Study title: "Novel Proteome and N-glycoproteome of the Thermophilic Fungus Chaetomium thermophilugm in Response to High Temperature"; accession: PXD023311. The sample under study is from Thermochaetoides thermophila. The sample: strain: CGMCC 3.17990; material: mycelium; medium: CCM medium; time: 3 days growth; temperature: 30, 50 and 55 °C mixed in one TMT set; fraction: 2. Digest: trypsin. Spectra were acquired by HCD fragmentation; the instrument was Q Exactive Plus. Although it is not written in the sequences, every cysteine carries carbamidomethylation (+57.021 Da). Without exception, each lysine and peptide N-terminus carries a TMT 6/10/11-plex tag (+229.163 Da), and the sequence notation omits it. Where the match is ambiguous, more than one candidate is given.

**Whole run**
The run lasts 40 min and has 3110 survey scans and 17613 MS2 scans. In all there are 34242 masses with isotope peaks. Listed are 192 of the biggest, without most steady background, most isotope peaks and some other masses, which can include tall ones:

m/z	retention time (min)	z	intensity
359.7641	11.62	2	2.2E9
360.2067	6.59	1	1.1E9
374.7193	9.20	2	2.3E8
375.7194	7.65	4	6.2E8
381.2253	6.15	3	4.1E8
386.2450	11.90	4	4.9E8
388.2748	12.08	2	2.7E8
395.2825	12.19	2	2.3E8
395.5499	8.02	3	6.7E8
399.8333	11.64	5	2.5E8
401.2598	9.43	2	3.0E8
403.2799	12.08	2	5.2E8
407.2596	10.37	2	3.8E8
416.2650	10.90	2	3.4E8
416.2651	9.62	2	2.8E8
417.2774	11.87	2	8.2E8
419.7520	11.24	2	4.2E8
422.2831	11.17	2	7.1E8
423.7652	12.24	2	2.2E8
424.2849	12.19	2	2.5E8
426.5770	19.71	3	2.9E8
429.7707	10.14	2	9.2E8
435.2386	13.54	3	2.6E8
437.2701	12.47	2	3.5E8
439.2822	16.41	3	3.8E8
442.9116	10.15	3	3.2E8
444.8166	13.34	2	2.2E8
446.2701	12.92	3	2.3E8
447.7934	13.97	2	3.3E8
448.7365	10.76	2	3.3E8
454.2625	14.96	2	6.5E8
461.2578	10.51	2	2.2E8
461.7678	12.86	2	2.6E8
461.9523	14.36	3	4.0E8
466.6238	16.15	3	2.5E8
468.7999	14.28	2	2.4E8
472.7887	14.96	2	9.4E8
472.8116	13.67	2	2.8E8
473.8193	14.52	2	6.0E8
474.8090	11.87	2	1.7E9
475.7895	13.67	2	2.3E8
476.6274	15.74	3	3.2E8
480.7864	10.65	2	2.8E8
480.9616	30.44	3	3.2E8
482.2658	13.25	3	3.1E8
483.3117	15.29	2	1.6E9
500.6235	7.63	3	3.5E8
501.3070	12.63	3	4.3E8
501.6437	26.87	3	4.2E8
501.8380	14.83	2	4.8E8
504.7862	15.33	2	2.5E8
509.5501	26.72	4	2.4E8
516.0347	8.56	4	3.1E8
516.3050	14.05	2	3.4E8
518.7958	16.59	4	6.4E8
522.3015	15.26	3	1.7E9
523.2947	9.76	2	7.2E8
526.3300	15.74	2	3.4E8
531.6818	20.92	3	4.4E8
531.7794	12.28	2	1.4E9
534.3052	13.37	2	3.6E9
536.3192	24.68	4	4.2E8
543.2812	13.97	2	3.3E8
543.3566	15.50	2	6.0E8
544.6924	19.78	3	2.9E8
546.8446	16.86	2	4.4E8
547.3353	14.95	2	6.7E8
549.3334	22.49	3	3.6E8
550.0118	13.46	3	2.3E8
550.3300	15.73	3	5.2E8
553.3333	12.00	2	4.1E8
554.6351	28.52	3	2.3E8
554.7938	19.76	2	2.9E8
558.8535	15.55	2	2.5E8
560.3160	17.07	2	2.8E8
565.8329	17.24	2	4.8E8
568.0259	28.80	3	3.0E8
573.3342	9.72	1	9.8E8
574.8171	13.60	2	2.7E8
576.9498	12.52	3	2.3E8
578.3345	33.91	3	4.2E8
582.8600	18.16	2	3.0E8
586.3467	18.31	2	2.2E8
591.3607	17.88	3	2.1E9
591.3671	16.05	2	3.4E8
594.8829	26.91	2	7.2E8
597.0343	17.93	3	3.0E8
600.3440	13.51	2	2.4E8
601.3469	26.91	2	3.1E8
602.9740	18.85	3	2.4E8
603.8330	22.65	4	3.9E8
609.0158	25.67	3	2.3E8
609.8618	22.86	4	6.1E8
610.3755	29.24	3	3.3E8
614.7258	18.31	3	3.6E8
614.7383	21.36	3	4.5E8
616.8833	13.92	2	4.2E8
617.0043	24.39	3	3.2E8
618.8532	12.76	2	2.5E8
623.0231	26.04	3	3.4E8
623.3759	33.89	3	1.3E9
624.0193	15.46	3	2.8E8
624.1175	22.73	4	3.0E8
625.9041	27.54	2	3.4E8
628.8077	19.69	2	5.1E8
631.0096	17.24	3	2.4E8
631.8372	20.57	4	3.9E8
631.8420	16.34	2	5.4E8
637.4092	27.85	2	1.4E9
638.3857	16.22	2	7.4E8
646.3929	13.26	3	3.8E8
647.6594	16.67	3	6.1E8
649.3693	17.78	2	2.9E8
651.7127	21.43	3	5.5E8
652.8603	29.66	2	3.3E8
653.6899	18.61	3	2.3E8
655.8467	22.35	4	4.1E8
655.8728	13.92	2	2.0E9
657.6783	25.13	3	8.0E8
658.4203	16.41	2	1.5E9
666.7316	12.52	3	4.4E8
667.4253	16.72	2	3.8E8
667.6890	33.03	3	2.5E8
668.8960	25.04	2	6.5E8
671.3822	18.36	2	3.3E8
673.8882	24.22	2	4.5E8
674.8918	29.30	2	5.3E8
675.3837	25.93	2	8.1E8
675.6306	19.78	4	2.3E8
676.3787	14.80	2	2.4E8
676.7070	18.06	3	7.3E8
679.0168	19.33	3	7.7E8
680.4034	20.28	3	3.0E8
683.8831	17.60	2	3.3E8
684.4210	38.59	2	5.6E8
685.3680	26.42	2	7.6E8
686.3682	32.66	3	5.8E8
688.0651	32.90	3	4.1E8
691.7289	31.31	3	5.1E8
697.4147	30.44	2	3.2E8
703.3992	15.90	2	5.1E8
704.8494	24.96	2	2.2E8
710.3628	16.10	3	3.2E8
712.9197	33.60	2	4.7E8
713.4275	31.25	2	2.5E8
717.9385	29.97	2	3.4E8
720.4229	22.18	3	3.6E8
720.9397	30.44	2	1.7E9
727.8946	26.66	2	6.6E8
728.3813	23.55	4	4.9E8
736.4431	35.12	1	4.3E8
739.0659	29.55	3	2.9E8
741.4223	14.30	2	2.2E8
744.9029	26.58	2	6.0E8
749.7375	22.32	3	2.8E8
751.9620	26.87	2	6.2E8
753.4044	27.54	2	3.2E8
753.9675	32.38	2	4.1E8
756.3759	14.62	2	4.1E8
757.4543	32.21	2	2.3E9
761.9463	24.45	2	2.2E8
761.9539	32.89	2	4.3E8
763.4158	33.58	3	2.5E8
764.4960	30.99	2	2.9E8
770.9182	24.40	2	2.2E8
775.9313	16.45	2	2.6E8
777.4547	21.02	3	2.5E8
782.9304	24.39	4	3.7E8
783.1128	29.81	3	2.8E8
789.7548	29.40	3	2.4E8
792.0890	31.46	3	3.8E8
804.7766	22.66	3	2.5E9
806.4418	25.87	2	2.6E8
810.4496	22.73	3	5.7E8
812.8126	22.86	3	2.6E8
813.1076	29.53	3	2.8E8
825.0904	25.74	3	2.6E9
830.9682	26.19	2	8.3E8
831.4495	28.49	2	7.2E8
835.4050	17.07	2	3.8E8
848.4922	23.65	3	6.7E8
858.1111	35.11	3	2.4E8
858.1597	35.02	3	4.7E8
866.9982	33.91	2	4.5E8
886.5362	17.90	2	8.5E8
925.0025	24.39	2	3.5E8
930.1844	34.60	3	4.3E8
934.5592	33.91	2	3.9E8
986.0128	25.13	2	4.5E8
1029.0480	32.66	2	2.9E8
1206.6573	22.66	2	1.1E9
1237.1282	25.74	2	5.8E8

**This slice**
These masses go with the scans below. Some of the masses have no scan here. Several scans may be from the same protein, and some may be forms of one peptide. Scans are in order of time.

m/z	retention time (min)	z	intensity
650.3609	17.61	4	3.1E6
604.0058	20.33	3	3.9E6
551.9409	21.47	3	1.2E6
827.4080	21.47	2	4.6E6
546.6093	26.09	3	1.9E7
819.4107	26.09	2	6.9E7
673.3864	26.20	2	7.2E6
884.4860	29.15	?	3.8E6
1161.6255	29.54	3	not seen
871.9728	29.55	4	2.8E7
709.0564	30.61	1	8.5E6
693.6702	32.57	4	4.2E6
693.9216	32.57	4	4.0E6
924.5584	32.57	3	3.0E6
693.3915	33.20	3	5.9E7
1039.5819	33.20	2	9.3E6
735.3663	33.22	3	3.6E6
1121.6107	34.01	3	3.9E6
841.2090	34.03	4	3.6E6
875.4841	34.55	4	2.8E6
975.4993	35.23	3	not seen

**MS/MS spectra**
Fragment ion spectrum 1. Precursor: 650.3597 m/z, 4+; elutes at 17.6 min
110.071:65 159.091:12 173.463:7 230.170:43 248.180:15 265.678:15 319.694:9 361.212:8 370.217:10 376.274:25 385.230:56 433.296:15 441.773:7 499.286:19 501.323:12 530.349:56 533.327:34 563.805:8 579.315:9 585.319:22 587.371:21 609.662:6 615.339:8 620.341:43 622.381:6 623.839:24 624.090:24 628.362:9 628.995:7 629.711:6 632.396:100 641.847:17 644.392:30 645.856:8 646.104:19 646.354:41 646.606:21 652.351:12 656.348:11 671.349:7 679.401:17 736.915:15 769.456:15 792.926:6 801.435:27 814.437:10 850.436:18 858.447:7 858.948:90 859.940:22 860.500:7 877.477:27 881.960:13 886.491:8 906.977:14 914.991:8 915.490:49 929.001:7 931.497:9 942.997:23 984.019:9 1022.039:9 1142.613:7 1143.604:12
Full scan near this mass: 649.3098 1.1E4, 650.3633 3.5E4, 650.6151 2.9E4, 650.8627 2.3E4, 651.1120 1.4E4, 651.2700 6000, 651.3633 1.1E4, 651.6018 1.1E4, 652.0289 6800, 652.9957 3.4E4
Best hit: FGVVHIDEDNKNQGPNK
Confidence in the match: high
Source protein: PSP proline-rich domain-containing protein (CTHT_0006280, G0RYD3, Chaetomium thermophilum)
Ion assignments:
imm. H: 110.071
whole tag: 230.170
y1: 376.274
b5²⁺: 385.230
b6²⁺: 441.773
b7²⁺: 499.286
b3: 533.327
b8²⁺: 563.805
y3: 587.371
b12³⁺: 609.662
y7²⁺: 622.381
b4: 632.396
y4: 644.392
p-H2O⁴⁺: 645.856
p-NH3⁴⁺: 646.104
p-NH3⁴⁺ isotope: 646.354
p-NH3⁴⁺ 2nd isotope: 646.606
b13³⁺: 652.351
y13³⁺: 656.348
y8²⁺: 679.401
y9²⁺: 736.915
b5: 769.456
y10-NH3²⁺: 792.926
y10²⁺: 801.435
y11-NH3²⁺: 850.436
y11²⁺: 858.948
y6: 886.491
y12-NH3²⁺: 906.977
y12²⁺: 915.490
y13²⁺: 984.019

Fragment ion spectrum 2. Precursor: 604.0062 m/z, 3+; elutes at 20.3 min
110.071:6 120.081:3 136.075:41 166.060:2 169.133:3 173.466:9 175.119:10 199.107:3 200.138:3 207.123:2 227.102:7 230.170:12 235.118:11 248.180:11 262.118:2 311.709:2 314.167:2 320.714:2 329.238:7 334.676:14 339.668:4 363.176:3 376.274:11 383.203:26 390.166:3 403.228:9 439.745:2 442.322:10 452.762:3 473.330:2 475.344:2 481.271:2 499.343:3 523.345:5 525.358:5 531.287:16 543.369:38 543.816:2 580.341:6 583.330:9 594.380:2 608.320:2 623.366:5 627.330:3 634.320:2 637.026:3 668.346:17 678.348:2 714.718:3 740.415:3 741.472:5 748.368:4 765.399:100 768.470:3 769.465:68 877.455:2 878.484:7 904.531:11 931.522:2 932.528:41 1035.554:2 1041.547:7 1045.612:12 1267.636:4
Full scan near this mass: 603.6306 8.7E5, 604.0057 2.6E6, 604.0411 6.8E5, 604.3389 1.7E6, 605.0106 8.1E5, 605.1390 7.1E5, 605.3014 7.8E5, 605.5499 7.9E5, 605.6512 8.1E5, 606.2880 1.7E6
Best hit: VLTPEYLPHQVER
Confidence in the match: high
Source protein: rRNA adenine N(6)-methyltransferase (CTHT_0049100, G0SB69, Chaetomium thermophilum)
Ion assignments:
imm. H: 110.071
imm. Y: 136.075
y1: 175.119
int(TP): 199.107
int(PH-CO): 207.123
int(PE): 227.102
whole tag: 230.170
int(PH): 235.118
b1: 329.238
y5²⁺: 334.676
int(PHQ): 363.176
y6²⁺: 383.203
int(PEY): 390.166
y3: 403.228
y7²⁺: 439.745
b2: 442.322
b3-H2O: 525.358
y4: 531.287
b3: 543.369
y10²⁺: 634.320
y5: 668.346
a5: 741.472
y6-NH3: 748.368
y6: 765.399
b5: 769.465
y7: 878.484
a6: 904.531
b6: 932.528
y8: 1041.547
b7: 1045.612
y10: 1267.636

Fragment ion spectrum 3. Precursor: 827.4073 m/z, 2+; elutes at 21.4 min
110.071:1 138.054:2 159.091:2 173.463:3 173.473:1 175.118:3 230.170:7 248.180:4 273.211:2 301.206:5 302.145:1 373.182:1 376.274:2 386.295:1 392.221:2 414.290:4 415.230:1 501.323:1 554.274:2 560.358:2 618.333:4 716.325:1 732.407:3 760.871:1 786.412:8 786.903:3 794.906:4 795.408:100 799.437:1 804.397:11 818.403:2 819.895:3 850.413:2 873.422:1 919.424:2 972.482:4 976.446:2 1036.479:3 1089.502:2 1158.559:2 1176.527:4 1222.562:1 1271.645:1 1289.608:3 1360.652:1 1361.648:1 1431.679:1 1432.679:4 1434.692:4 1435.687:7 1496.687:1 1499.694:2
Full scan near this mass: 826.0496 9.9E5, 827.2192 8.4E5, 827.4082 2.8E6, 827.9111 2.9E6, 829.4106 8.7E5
Best hit: ALSSM[Oxidation]DGEWLGSR
Confidence in the match: high
Source protein: Putative polyadenylated RNA protein (CTHT_0071140, G0SFK3, Chaetomium thermophilum)
Ion assignments:
imm. W: 159.091
y1: 175.118
whole tag: 230.170
a1: 273.211
b1: 301.206
y3-NH3: 302.145
a2: 386.295
b2: 414.290
y4-NH3: 415.230
b3: 501.323
y5: 618.333
b6-CH4SO: 786.412
p-CH4SO²⁺: 795.408
y7: 804.397
p-H2O²⁺: 818.403
b6: 850.413
y8: 919.424
b8-CH4SO: 972.482
b8: 1036.479
b9-CH4SO: 1158.559
y11-CH4SO: 1176.527
b9: 1222.562
b10-CH4SO: 1271.645
y12-CH4SO: 1289.608

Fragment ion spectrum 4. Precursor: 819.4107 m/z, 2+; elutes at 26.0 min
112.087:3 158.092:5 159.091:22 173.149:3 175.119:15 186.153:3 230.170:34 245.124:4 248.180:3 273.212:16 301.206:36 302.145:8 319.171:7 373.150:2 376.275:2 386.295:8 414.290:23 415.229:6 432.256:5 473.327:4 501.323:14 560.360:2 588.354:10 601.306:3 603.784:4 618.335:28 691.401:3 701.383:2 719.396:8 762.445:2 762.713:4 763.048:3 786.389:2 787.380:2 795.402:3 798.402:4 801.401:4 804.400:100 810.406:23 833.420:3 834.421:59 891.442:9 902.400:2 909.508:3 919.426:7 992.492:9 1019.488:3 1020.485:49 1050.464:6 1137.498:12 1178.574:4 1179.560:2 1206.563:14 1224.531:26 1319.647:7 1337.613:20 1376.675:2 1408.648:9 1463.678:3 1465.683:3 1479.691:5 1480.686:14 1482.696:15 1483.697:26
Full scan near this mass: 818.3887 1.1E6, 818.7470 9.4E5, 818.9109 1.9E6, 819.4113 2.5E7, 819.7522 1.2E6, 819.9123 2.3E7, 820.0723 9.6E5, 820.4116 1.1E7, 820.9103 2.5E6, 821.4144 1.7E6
Relative to scan 3, the neutral mass is about 15.99 Da lighter. The peaks in common include scan 3's b1, b2, b3, y1, y5, y7 and y8. Moved by the same mass: that scan's b6 to 834.421, b8 to 1020.485, b9 to 1206.563.
Best hit: ALSSMDGEWLGSR
Confidence in the match: high
Source protein: Putative polyadenylated RNA protein (CTHT_0071140, G0SFK3, Chaetomium thermophilum)
Ion assignments:
imm. R-NH3: 112.087
y1-NH3: 158.092
imm. W: 159.091
y1: 175.119
whole tag: 230.170
y2-NH3: 245.124
a1: 273.212
b1: 301.206
y3-NH3: 302.145
y3: 319.171
int(GEW): 373.150
a2: 386.295
b2: 414.290
y4-NH3: 415.229
y4: 432.256
a3: 473.327
b3: 501.323
a4: 560.360
b4: 588.354
y5-NH3: 601.306
y5: 618.335
a5: 691.401
b5-H2O: 701.383
b5: 719.396
y7-H2O: 786.389
y7-NH3: 787.380
y7: 804.400
p-H2O²⁺: 810.406
b6: 834.421
b7: 891.442
y8-NH3: 902.400
y8: 919.426
a8: 992.492
b8: 1020.485
y9: 1050.464
y10: 1137.498
a9: 1178.574
b9: 1206.563
y11: 1224.531
b10: 1319.647
y12: 1337.613
b11: 1376.675

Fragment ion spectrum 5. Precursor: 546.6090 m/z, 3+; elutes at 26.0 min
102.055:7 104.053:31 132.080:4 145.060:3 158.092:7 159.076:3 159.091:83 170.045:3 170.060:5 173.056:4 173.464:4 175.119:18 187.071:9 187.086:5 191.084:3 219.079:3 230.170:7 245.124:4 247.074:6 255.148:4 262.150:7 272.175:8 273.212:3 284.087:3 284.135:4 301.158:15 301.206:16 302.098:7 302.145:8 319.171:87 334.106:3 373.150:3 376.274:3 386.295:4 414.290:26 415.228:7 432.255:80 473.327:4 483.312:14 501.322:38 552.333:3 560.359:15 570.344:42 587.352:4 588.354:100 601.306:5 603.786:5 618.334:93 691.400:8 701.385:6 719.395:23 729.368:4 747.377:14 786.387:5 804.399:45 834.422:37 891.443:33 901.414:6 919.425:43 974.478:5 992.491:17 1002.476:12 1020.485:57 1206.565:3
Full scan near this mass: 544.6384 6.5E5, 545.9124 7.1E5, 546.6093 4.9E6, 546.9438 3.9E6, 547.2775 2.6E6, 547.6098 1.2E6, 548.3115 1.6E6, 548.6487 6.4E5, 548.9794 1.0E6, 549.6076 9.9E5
Same neutral mass as scan 4, at another charge and at about the same time. The peaks in common include scan 4's b8, b9, y1, y3, y4, y5, y7 and y8.
Best hit: ALSSMDGEWLGSR
Confidence in the match: high
Source protein: Putative polyadenylated RNA protein (CTHT_0071140, G0SFK3, Chaetomium thermophilum)
Ion assignments:
imm. E: 102.055
imm. M: 104.053
int(GS): 145.060
y1-NH3: 158.092
int(GE-CO): 159.076
imm. W: 159.091
int(DG): 173.056
y1: 175.119
int(GE): 187.071
int(SM-CO): 191.084
int(SM): 219.079
whole tag: 230.170
y2-NH3: 245.124
int(MD): 247.074
y2: 262.150
a1: 273.212
int(DGE-H2O): 284.087
y3-H2O: 301.158
b1: 301.206
int(DGE): 302.098
y3-NH3: 302.145
y3: 319.171
int(SMD): 334.106
int(GEW): 373.150
a2: 386.295
b2: 414.290
y4-NH3: 415.228
y4: 432.255
a3: 473.327
b3-H2O: 483.312
b3: 501.322
a4: 560.359
b4-H2O: 570.344
b4: 588.354
y5-NH3: 601.306
y5: 618.334
a5: 691.400
b5-H2O: 701.385
b5: 719.395
y6-H2O: 729.368
y6: 747.377
y7-H2O: 786.387
y7: 804.399
b6: 834.422
b7: 891.443
y8-H2O: 901.414
y8: 919.425
a8: 992.491
b8-H2O: 1002.476
b8: 1020.485
b9: 1206.565

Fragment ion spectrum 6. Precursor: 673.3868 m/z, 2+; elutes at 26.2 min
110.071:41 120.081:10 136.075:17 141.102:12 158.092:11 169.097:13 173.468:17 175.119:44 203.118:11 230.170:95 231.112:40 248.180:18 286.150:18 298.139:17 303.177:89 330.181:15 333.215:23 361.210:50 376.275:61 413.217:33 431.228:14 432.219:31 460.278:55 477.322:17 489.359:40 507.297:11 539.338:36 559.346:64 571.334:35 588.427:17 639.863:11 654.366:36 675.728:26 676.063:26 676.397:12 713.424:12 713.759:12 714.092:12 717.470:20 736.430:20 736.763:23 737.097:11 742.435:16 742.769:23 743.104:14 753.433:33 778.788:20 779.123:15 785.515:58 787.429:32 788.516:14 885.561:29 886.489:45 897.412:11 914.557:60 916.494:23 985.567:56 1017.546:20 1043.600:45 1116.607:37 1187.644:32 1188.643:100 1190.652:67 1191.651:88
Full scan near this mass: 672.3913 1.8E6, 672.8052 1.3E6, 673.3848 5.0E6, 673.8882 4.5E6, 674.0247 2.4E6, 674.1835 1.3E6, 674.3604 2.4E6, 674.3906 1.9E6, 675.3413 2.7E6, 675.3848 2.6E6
Best hit: MVVLLEEQR
Confidence in the match: high
Source protein: ABC transporter domain-containing protein (CTHT_0043490, G0S8U8, Chaetomium thermophilum)
Ion assignments:
y1-NH3: 158.092
y1: 175.119
whole tag: 230.170
y2-NH3: 286.150
y2: 303.177
a1: 333.215
b1: 361.210
y3: 432.219
b2: 460.278
b3: 559.346
b5: 785.515
y6: 787.429
y7: 886.489
b6: 914.557
y8: 985.567
b7: 1043.600

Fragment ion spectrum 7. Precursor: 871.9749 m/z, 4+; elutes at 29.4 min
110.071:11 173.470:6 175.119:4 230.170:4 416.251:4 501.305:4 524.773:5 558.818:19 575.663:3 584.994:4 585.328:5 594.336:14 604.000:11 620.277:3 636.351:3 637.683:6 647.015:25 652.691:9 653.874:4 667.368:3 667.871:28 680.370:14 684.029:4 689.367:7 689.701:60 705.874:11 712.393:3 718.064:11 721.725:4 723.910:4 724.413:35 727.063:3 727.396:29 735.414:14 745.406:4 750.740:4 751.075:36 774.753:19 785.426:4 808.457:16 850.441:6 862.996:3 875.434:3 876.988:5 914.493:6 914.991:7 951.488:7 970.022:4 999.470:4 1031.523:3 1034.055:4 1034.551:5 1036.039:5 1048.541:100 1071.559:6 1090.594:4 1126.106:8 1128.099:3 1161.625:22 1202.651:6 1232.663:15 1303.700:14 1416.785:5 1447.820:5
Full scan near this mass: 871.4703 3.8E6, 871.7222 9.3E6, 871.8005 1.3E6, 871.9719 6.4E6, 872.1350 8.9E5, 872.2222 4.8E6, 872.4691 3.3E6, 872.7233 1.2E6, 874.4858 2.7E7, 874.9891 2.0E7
Best hit: DKEAVDAFLPAHGEQLAAIPTDVNFVTR with an M+2 precursor
Confidence in the match: high
Source protein: Nucleoporin NUP49 (NUP49, G0S4X2, Chaetomium thermophilum)
Ion assignments:
imm. H: 110.071
y1: 175.119
whole tag: 230.170
b3²⁺: 416.251
b5²⁺: 501.305
y9²⁺: 524.773
b6²⁺: 558.818
b12³⁺: 584.994
b7-H2O²⁺: 585.328
b7²⁺: 594.336
b13³⁺: 604.000
int(PAHGEQ): 620.277
y5: 636.351
b14³⁺: 647.015
b8²⁺: 667.871
b15³⁺: 689.701
b9²⁺: 724.413
b16³⁺: 727.396
y6: 735.414
b17³⁺: 751.075
b18³⁺: 774.753
y27⁴⁺: 785.426
b11²⁺: 808.457
y7: 850.441
b12²⁺: 876.988
y8: 951.488
b14²⁺: 970.022
y9-NH3: 1031.523
b15²⁺: 1034.055
b15²⁺ isotope: 1034.551
y9: 1048.541
b16²⁺: 1090.594
b17²⁺: 1126.106
y10: 1161.625
y11: 1232.663
y12: 1303.700
y13: 1416.785
b9: 1447.820

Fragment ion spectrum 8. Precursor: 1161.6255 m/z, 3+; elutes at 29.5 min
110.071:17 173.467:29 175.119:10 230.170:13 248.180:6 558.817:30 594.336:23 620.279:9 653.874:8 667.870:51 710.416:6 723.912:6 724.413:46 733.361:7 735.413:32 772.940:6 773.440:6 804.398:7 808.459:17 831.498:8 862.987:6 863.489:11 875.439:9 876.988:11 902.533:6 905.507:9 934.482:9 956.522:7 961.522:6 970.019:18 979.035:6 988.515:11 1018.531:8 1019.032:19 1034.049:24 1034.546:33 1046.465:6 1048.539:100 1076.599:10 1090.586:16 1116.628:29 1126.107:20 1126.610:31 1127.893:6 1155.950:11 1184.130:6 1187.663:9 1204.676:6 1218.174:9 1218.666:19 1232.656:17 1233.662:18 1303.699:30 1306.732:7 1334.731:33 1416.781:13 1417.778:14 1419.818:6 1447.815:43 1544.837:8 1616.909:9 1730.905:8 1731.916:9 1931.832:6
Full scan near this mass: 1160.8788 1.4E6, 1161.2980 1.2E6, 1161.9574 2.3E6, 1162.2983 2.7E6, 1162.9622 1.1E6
Best hit: DKEAVDAFLPAHGEQLAAIPTDVNFVTR
Confidence in the match: high
Source protein: Nucleoporin NUP49 (NUP49, G0S4X2, Chaetomium thermophilum)
Ion assignments:
imm. H: 110.071
y1: 175.119
whole tag: 230.170
b6²⁺: 558.817
b7²⁺: 594.336
int(PAHGEQ): 620.279
b8²⁺: 667.870
b9²⁺: 724.413
y6: 735.413
b10²⁺: 772.940
b10²⁺ isotope: 773.440
b11²⁺: 808.459
b3: 831.498
b12²⁺: 876.988
b4: 902.533
y17²⁺: 934.482
b14²⁺: 970.019
y19²⁺: 1018.531
b15²⁺: 1034.049
b15²⁺ isotope: 1034.546
y9: 1048.539
b16²⁺: 1090.586
b6: 1116.628
b17²⁺: 1126.107
b17²⁺ isotope: 1126.610
p-NH3³⁺: 1155.950
y22²⁺: 1184.130
b7: 1187.663
b19²⁺: 1218.174
b19²⁺ isotope: 1218.666
y11: 1232.656
y11 isotope: 1233.662
y12: 1303.699
a8: 1306.732
b8: 1334.731
y13: 1416.781
y13 isotope: 1417.778
a9: 1419.818
b9: 1447.815
y14: 1544.837
y16: 1730.905
y16 isotope: 1731.916

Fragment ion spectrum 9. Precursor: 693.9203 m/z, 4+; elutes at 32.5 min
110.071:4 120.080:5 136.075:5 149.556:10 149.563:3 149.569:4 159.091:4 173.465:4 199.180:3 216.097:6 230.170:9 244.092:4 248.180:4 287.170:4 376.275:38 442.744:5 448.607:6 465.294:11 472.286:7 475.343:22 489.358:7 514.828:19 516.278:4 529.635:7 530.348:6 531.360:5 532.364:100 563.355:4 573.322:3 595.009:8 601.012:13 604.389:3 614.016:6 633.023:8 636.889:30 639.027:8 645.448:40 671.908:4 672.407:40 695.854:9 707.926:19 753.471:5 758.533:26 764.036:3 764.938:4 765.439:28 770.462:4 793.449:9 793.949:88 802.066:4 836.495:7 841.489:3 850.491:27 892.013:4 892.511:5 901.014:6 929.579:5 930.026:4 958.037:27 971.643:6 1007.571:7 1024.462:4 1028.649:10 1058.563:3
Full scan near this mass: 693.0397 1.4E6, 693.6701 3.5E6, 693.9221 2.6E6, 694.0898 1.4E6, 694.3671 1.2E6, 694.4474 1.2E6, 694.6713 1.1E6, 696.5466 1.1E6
Best hit: KGGLDVPFAADGLTGGVLLGVK with an M+1 precursor
Confidence in the match: high
Source protein: Coatomer subunit beta' (CTHT_0037490, G0S7Y9, Chaetomium thermophilum)
Ion assignments:
imm. F: 120.080
int(TGG): 216.097
whole tag: 230.170
int(ADG): 244.092
y1: 376.275
b5²⁺: 465.294
y2: 475.343
b6²⁺: 514.828
y3: 532.364
b7²⁺: 563.355
b8²⁺: 636.889
y4: 645.448
b9²⁺: 672.407
b10²⁺: 707.926
y5: 758.533
b11²⁺: 765.439
b12²⁺: 793.949
b13-H2O²⁺: 841.489
b13²⁺: 850.491
b14-H2O²⁺: 892.013
b14-H2O²⁺ isotope: 892.511
b14²⁺: 901.014
b5: 929.579
b16²⁺: 958.037
y8: 971.643
b17²⁺: 1007.571
b6: 1028.649

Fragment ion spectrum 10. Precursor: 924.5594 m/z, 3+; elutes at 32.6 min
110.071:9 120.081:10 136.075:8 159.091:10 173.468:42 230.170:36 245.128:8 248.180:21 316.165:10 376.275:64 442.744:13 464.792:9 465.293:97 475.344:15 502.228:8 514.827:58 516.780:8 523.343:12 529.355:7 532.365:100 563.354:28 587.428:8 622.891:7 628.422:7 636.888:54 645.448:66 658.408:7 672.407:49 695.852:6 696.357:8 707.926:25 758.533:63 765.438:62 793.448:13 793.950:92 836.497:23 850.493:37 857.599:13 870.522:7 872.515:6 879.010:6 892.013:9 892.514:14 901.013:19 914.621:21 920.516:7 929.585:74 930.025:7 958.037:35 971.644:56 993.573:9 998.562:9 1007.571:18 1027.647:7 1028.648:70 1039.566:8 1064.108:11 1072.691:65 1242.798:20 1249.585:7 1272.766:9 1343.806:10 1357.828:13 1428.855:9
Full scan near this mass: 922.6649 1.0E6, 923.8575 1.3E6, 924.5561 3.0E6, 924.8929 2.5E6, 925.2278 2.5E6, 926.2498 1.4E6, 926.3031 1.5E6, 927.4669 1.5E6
Best hit: KGGLDVPFAADGLTGGVLLGVK
Confidence in the match: high
Source protein: Coatomer subunit beta' (CTHT_0037490, G0S7Y9, Chaetomium thermophilum)
Ion assignments:
imm. F: 120.081
whole tag: 230.170
int(PF): 245.128
int(PFA): 316.165
y1: 376.275
b5²⁺: 465.293
y2: 475.344
int(PFAAD): 502.228
b6²⁺: 514.827
y3: 532.365
b7²⁺: 563.354
b1: 587.428
y4-NH3: 628.422
b8²⁺: 636.888
y4: 645.448
b9²⁺: 672.407
b10²⁺: 707.926
y5: 758.533
b11²⁺: 765.438
b12²⁺: 793.950
b13²⁺: 850.493
y6: 857.599
y16²⁺: 872.515
b14-H2O²⁺: 892.013
b14-H2O²⁺ isotope: 892.514
b14²⁺: 901.013
y7: 914.621
b15-H2O²⁺: 920.516
b5: 929.585
b16²⁺: 958.037
y8: 971.644
b17-H2O²⁺: 998.562
b17²⁺: 1007.571
b6: 1028.648
b18²⁺: 1064.108
y9: 1072.691
y11: 1242.798
b8: 1272.766
b9: 1343.806
y12: 1357.828
y13: 1428.855

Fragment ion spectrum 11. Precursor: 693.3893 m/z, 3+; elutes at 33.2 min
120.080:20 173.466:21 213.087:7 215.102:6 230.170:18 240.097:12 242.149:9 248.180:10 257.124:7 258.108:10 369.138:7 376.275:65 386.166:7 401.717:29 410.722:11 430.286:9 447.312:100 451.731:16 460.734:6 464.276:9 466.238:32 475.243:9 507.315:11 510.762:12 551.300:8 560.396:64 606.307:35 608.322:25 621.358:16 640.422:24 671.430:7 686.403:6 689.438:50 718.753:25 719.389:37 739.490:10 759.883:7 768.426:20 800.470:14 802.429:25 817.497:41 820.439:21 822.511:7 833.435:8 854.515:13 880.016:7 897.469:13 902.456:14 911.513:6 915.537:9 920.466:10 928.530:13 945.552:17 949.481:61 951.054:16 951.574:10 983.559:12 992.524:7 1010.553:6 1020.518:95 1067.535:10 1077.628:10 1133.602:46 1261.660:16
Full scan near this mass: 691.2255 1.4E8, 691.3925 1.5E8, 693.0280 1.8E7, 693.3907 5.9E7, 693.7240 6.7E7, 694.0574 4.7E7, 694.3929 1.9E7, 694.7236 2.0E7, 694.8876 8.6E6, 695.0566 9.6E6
Best hit: FNDLTEALQQEIAK
Confidence in the match: high
Source protein: Nucleoporin NUP49 (NUP49, G0S4X2, Chaetomium thermophilum)
Ion assignments:
imm. F: 120.080
whole tag: 230.170
int(QE-H2O): 240.097
int(LQ): 242.149
int(QQ): 257.124
int(QE): 258.108
y1: 376.275
int(QQE): 386.166
y2-NH3: 430.286
y2: 447.312
y6-H2O²⁺: 464.276
y3: 560.396
b3: 606.307
y4-H2O: 671.430
y4: 689.438
b4: 719.389
y5-NH3: 800.470
b5-H2O: 802.429
y5: 817.497
b5: 820.439
y6-NH3: 928.530
y6: 945.552
b6: 949.481
a7: 992.524
b7: 1020.518
b8: 1133.602
b9: 1261.660

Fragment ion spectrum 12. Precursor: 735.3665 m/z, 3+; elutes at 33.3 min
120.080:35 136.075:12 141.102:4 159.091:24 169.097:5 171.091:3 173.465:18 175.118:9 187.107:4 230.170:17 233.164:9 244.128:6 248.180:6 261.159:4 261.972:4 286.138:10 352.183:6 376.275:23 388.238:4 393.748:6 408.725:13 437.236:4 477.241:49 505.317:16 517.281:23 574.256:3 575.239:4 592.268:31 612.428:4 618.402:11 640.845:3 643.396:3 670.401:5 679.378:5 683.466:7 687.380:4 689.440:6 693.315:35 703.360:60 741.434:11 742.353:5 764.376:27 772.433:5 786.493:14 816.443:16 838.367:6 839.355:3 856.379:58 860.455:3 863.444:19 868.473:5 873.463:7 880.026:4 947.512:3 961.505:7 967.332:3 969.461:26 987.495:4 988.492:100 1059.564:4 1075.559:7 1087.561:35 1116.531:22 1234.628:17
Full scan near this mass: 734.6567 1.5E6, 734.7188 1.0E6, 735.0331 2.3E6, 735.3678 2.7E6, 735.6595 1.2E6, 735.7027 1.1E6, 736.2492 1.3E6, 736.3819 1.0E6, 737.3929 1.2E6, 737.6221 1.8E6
Best hit: SAEWLGDVFIYTN[Deamidated]STNR with an M+1 precursor
Confidence in the match: fairly high
Source protein: Coatomer subunit beta' (CTHT_0037490, G0S7Y9, Chaetomium thermophilum)
Ion assignments:
imm. F: 120.080
imm. Y: 136.075
imm. W: 159.091
y1: 175.118
whole tag: 230.170
int(FI-CO): 233.164
int(FI): 261.159
int(LGD): 286.138
b2: 388.238
y4: 477.241
b3: 517.281
y5-H2O: 574.256
y5-NH3: 575.239
y5: 592.268
y6: 693.315
b4: 703.360
y13-NH3²⁺: 742.353
b5: 816.443
y7-H2O: 838.367
y7-NH3: 839.355
y7: 856.379
b6: 873.463
y8: 969.461
b7: 988.492
a8: 1059.564
b8: 1087.561
y9: 1116.531
b9: 1234.628

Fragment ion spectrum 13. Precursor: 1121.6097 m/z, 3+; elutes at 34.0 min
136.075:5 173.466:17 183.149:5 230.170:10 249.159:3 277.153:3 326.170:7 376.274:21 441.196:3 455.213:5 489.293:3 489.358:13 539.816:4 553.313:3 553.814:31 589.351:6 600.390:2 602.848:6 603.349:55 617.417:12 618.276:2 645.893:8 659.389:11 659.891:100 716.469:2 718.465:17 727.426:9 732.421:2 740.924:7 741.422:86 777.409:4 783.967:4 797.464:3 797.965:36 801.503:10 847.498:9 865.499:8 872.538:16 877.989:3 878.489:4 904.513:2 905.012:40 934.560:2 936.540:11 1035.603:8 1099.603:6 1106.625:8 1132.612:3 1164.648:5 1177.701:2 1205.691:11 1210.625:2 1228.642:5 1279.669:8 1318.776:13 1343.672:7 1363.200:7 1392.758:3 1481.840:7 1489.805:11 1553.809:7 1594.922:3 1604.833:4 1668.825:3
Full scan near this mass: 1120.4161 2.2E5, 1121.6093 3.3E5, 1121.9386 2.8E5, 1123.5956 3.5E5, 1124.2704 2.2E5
Best hit: EKNFEVLYLVDPIDEYAM[Oxidation]TQLK with an M+1 precursor
Confidence in the match: high
Source protein: Heat shock protein hsp90-like protein (CTHT_0068330, G0SH15, Chaetomium thermophilum)
Ion assignments:
imm. Y: 136.075
whole tag: 230.170
int(LY-CO): 249.159
int(LY): 277.153
int(DPI): 326.170
y1: 376.274
int(DPID): 441.196
int(PIDE): 455.213
b4²⁺: 489.293
y2: 489.358
b5²⁺: 553.814
y3-NH3: 600.390
b6²⁺: 603.349
y3: 617.417
int(PIDEY): 618.276
b7²⁺: 659.891
b2: 716.469
y4: 718.465
b8-H2O²⁺: 732.421
b8²⁺: 741.422
y11²⁺: 777.409
b9²⁺: 797.965
y5-CH4SO: 801.503
b10²⁺: 847.498
y5: 865.499
y6-CH4SO: 872.538
b11²⁺: 905.012
y6: 936.540
y7-CH4SO: 1035.603
y7: 1099.603
b5: 1106.625
y8-CH4SO: 1164.648
a6: 1177.701
b6: 1205.691
y8-H2O: 1210.625
y8: 1228.642
y9-CH4SO: 1279.669
b7: 1318.776
y9: 1343.672
y10-CH4SO: 1392.758
b8: 1481.840
y11-CH4SO: 1489.805
y11: 1553.809
b9: 1594.922
y12-CH4SO: 1604.833
y12: 1668.825

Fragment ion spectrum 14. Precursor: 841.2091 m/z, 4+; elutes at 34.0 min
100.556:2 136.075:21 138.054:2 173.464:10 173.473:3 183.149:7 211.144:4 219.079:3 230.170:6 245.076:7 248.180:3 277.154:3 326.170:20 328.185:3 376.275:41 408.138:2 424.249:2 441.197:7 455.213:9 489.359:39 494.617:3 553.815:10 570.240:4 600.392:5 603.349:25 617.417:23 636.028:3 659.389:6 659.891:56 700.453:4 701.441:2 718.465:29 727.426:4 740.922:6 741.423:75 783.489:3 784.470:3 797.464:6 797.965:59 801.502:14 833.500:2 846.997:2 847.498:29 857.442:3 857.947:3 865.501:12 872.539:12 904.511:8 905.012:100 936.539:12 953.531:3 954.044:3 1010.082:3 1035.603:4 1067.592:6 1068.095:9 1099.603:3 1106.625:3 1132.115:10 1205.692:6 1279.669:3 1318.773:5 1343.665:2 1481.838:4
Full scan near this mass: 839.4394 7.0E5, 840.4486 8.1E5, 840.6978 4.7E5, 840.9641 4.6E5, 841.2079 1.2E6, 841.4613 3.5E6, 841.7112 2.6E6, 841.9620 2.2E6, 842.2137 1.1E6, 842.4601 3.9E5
Best hit: EKNFEVLYLVDPIDEYAM[Oxidation]TQLK
Confidence in the match: high
Source protein: Heat shock protein hsp90-like protein (CTHT_0068330, G0SH15, Chaetomium thermophilum)
Ion assignments:
imm. Y: 136.075
int(PI-CO): 183.149
int(PI): 211.144
int(AM[Oxidation]): 219.079
whole tag: 230.170
int(DE): 245.076
int(LY): 277.154
int(DPI): 326.170
int(LVD): 328.185
y1: 376.275
int(DEY): 408.138
y5-H2O²⁺: 424.249
int(DPID): 441.197
int(PIDE): 455.213
y2: 489.359
b5²⁺: 553.815
y3-NH3: 600.392
b6²⁺: 603.349
y3: 617.417
b7²⁺: 659.891
y4-H2O: 700.453
y4-NH3: 701.441
y4: 718.465
b8²⁺: 741.423
b9²⁺: 797.965
y5-CH4SO: 801.502
b10²⁺: 847.498
y5: 865.501
y6-CH4SO: 872.539
b11²⁺: 905.012
y6: 936.539
b12²⁺: 953.531
b13²⁺: 1010.082
y7-CH4SO: 1035.603
b14²⁺: 1067.592
b14²⁺ isotope: 1068.095
y7: 1099.603
b5: 1106.625
b15²⁺: 1132.115
b6: 1205.692
y9-CH4SO: 1279.669
b7: 1318.773
y9: 1343.665
b8: 1481.838

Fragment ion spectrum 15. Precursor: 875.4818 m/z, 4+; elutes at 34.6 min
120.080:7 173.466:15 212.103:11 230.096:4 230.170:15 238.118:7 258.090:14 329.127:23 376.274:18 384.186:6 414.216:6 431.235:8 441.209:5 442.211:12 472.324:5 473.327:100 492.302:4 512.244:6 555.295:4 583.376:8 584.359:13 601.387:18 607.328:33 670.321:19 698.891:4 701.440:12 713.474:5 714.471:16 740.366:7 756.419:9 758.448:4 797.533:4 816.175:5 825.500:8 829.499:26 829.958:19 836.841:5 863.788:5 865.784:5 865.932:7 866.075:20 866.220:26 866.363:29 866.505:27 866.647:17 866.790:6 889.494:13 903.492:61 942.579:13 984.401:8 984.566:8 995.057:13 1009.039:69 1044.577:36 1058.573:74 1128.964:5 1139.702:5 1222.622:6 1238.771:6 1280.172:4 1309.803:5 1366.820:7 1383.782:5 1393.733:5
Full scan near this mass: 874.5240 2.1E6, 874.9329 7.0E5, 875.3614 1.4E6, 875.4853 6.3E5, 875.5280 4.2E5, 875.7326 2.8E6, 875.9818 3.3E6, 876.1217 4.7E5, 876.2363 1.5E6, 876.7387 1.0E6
Best hit: YVDPLVVRPNEFFPNVPCALLDIQPK
Confidence in the match: high
Source protein: rRNA adenine N(6)-methyltransferase (CTHT_0049100, G0SB69, Chaetomium thermophilum)
Ion assignments:
imm. F: 120.080
int(PN): 212.103
int(PC-CO): 230.096
whole tag: 230.170
int(PC): 258.090
int(PCA): 329.127
y1: 376.274
int(PCAL): 442.211
y2: 473.327
b2: 492.302
int(PCALL): 555.295
y3-H2O: 583.376
y3-NH3: 584.359
y3: 601.387
b3: 607.328
int(PCALLD): 670.321
y4: 714.471
b11²⁺: 756.419
y5: 829.499
b12²⁺: 829.958
b13²⁺: 903.492
y6: 942.579
b15²⁺: 1009.039
b16²⁺: 1058.573
b19²⁺: 1222.622
y10: 1383.782

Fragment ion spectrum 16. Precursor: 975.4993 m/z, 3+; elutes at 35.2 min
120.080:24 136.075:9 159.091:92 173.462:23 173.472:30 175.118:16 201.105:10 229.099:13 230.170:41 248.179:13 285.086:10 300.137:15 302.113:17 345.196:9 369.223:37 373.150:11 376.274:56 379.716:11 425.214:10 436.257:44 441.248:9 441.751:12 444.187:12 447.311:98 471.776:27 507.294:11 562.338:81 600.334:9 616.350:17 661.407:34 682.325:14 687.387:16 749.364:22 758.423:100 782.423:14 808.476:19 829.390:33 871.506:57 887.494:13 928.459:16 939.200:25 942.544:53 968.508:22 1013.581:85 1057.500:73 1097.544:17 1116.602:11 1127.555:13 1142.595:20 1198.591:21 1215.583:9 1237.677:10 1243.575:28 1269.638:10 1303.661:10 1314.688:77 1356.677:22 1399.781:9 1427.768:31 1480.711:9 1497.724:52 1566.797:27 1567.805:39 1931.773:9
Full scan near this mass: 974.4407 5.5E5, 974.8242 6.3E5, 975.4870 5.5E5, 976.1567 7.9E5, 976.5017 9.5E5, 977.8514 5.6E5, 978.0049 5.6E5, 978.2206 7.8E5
Best hit: TLGDAALAAWDIPMATECFVN[Deamidated]AK
Confidence in the match: high
Source protein: Coatomer subunit beta' (CTHT_0037490, G0S7Y9, Chaetomium thermophilum)
Ion assignments:
imm. F: 120.080
imm. W: 159.091
int(PM-CO): 201.105
int(PM): 229.099
whole tag: 230.170
int(PMA): 300.137
int(WD): 302.113
int(AWD): 373.150
y1: 376.274
int(AAWD): 444.187
y2: 447.311
y3: 562.338
b4: 616.350
y4: 661.407
b5: 687.387
y11²⁺: 749.364
b6: 758.423
y5: 808.476
b7: 871.506
b8: 942.544
y6: 968.508
b9: 1013.581
y7: 1097.544
y8: 1198.591
y9: 1269.638
b11: 1314.688
a12: 1399.781
b12: 1427.768
y11-NH3: 1480.711
y11: 1497.724

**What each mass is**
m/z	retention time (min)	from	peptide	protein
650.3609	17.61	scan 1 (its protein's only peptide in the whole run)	FGVVHIDEDNKNQGPNK	PSP proline-rich domain-containing protein (G0RYD3) (rests on one peptide)
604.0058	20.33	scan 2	VLTPEYLPHQVER	rRNA adenine N(6)-methyltransferase (G0SB69)
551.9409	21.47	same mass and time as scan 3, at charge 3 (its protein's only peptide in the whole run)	ALSSM[Oxidation]DGEWLGSR	Putative polyadenylated RNA protein (G0SFK3) (rests on one peptide)
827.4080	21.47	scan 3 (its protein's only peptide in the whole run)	ALSSM[Oxidation]DGEWLGSR	Putative polyadenylated RNA protein (G0SFK3) (rests on one peptide)
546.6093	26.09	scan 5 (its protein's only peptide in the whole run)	ALSSMDGEWLGSR	Putative polyadenylated RNA protein (G0SFK3) (rests on one peptide)
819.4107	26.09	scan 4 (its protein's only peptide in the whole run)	ALSSMDGEWLGSR	Putative polyadenylated RNA protein (G0SFK3) (rests on one peptide)
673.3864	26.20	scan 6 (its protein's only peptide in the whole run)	MVVLLEEQR	ABC transporter domain-containing protein (G0S8U8) (rests on one peptide)
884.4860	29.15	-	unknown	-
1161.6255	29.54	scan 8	DKEAVDAFLPAHGEQLAAIPTDVNFVTR	NUP49
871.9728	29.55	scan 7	DKEAVDAFLPAHGEQLAAIPTDVNFVTR with an M+2 precursor	NUP49
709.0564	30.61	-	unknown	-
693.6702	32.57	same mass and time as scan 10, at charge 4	KGGLDVPFAADGLTGGVLLGVK	Coatomer subunit beta' (G0S7Y9)
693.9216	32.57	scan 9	KGGLDVPFAADGLTGGVLLGVK with an M+1 precursor	Coatomer subunit beta' (G0S7Y9)
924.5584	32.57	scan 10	KGGLDVPFAADGLTGGVLLGVK	Coatomer subunit beta' (G0S7Y9)
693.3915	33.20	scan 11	FNDLTEALQQEIAK	NUP49
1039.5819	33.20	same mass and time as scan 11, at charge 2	FNDLTEALQQEIAK	NUP49
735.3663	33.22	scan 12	SAEWLGDVFIYTN[Deamidated]STNR with an M+1 precursor	Coatomer subunit beta' (G0S7Y9)
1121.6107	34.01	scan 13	EKNFEVLYLVDPIDEYAM[Oxidation]TQLK with an M+1 precursor	Heat shock protein hsp90-like protein (G0SH15)
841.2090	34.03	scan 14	EKNFEVLYLVDPIDEYAM[Oxidation]TQLK	Heat shock protein hsp90-like protein (G0SH15)
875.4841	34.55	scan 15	YVDPLVVRPNEFFPNVPCALLDIQPK	rRNA adenine N(6)-methyltransferase (G0SB69)
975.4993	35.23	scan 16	TLGDAALAAWDIPMATECFVN[Deamidated]AK	Coatomer subunit beta' (G0S7Y9)

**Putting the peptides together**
- Scans 2 and 15: 2 peptides of rRNA adenine N(6)-methyltransferase (CTHT_0049100, G0SB69, Chaetomium thermophilum). These scans cover residues 152-164 and 454-479 of its 613 residues.
- Scans 7, 8 and 11: 2 peptides of Nucleoporin NUP49 (NUP49, G0S4X2, Chaetomium thermophilum). These scans cover residues 241-254 and 265-292 of its 470 residues.
- Scans 9, 10, 12 and 16: 3 peptides of Coatomer subunit beta' (CTHT_0037490, G0S7Y9, Chaetomium thermophilum). These scans cover residues 421-442, 525-541 and 671-693 of its 833 residues.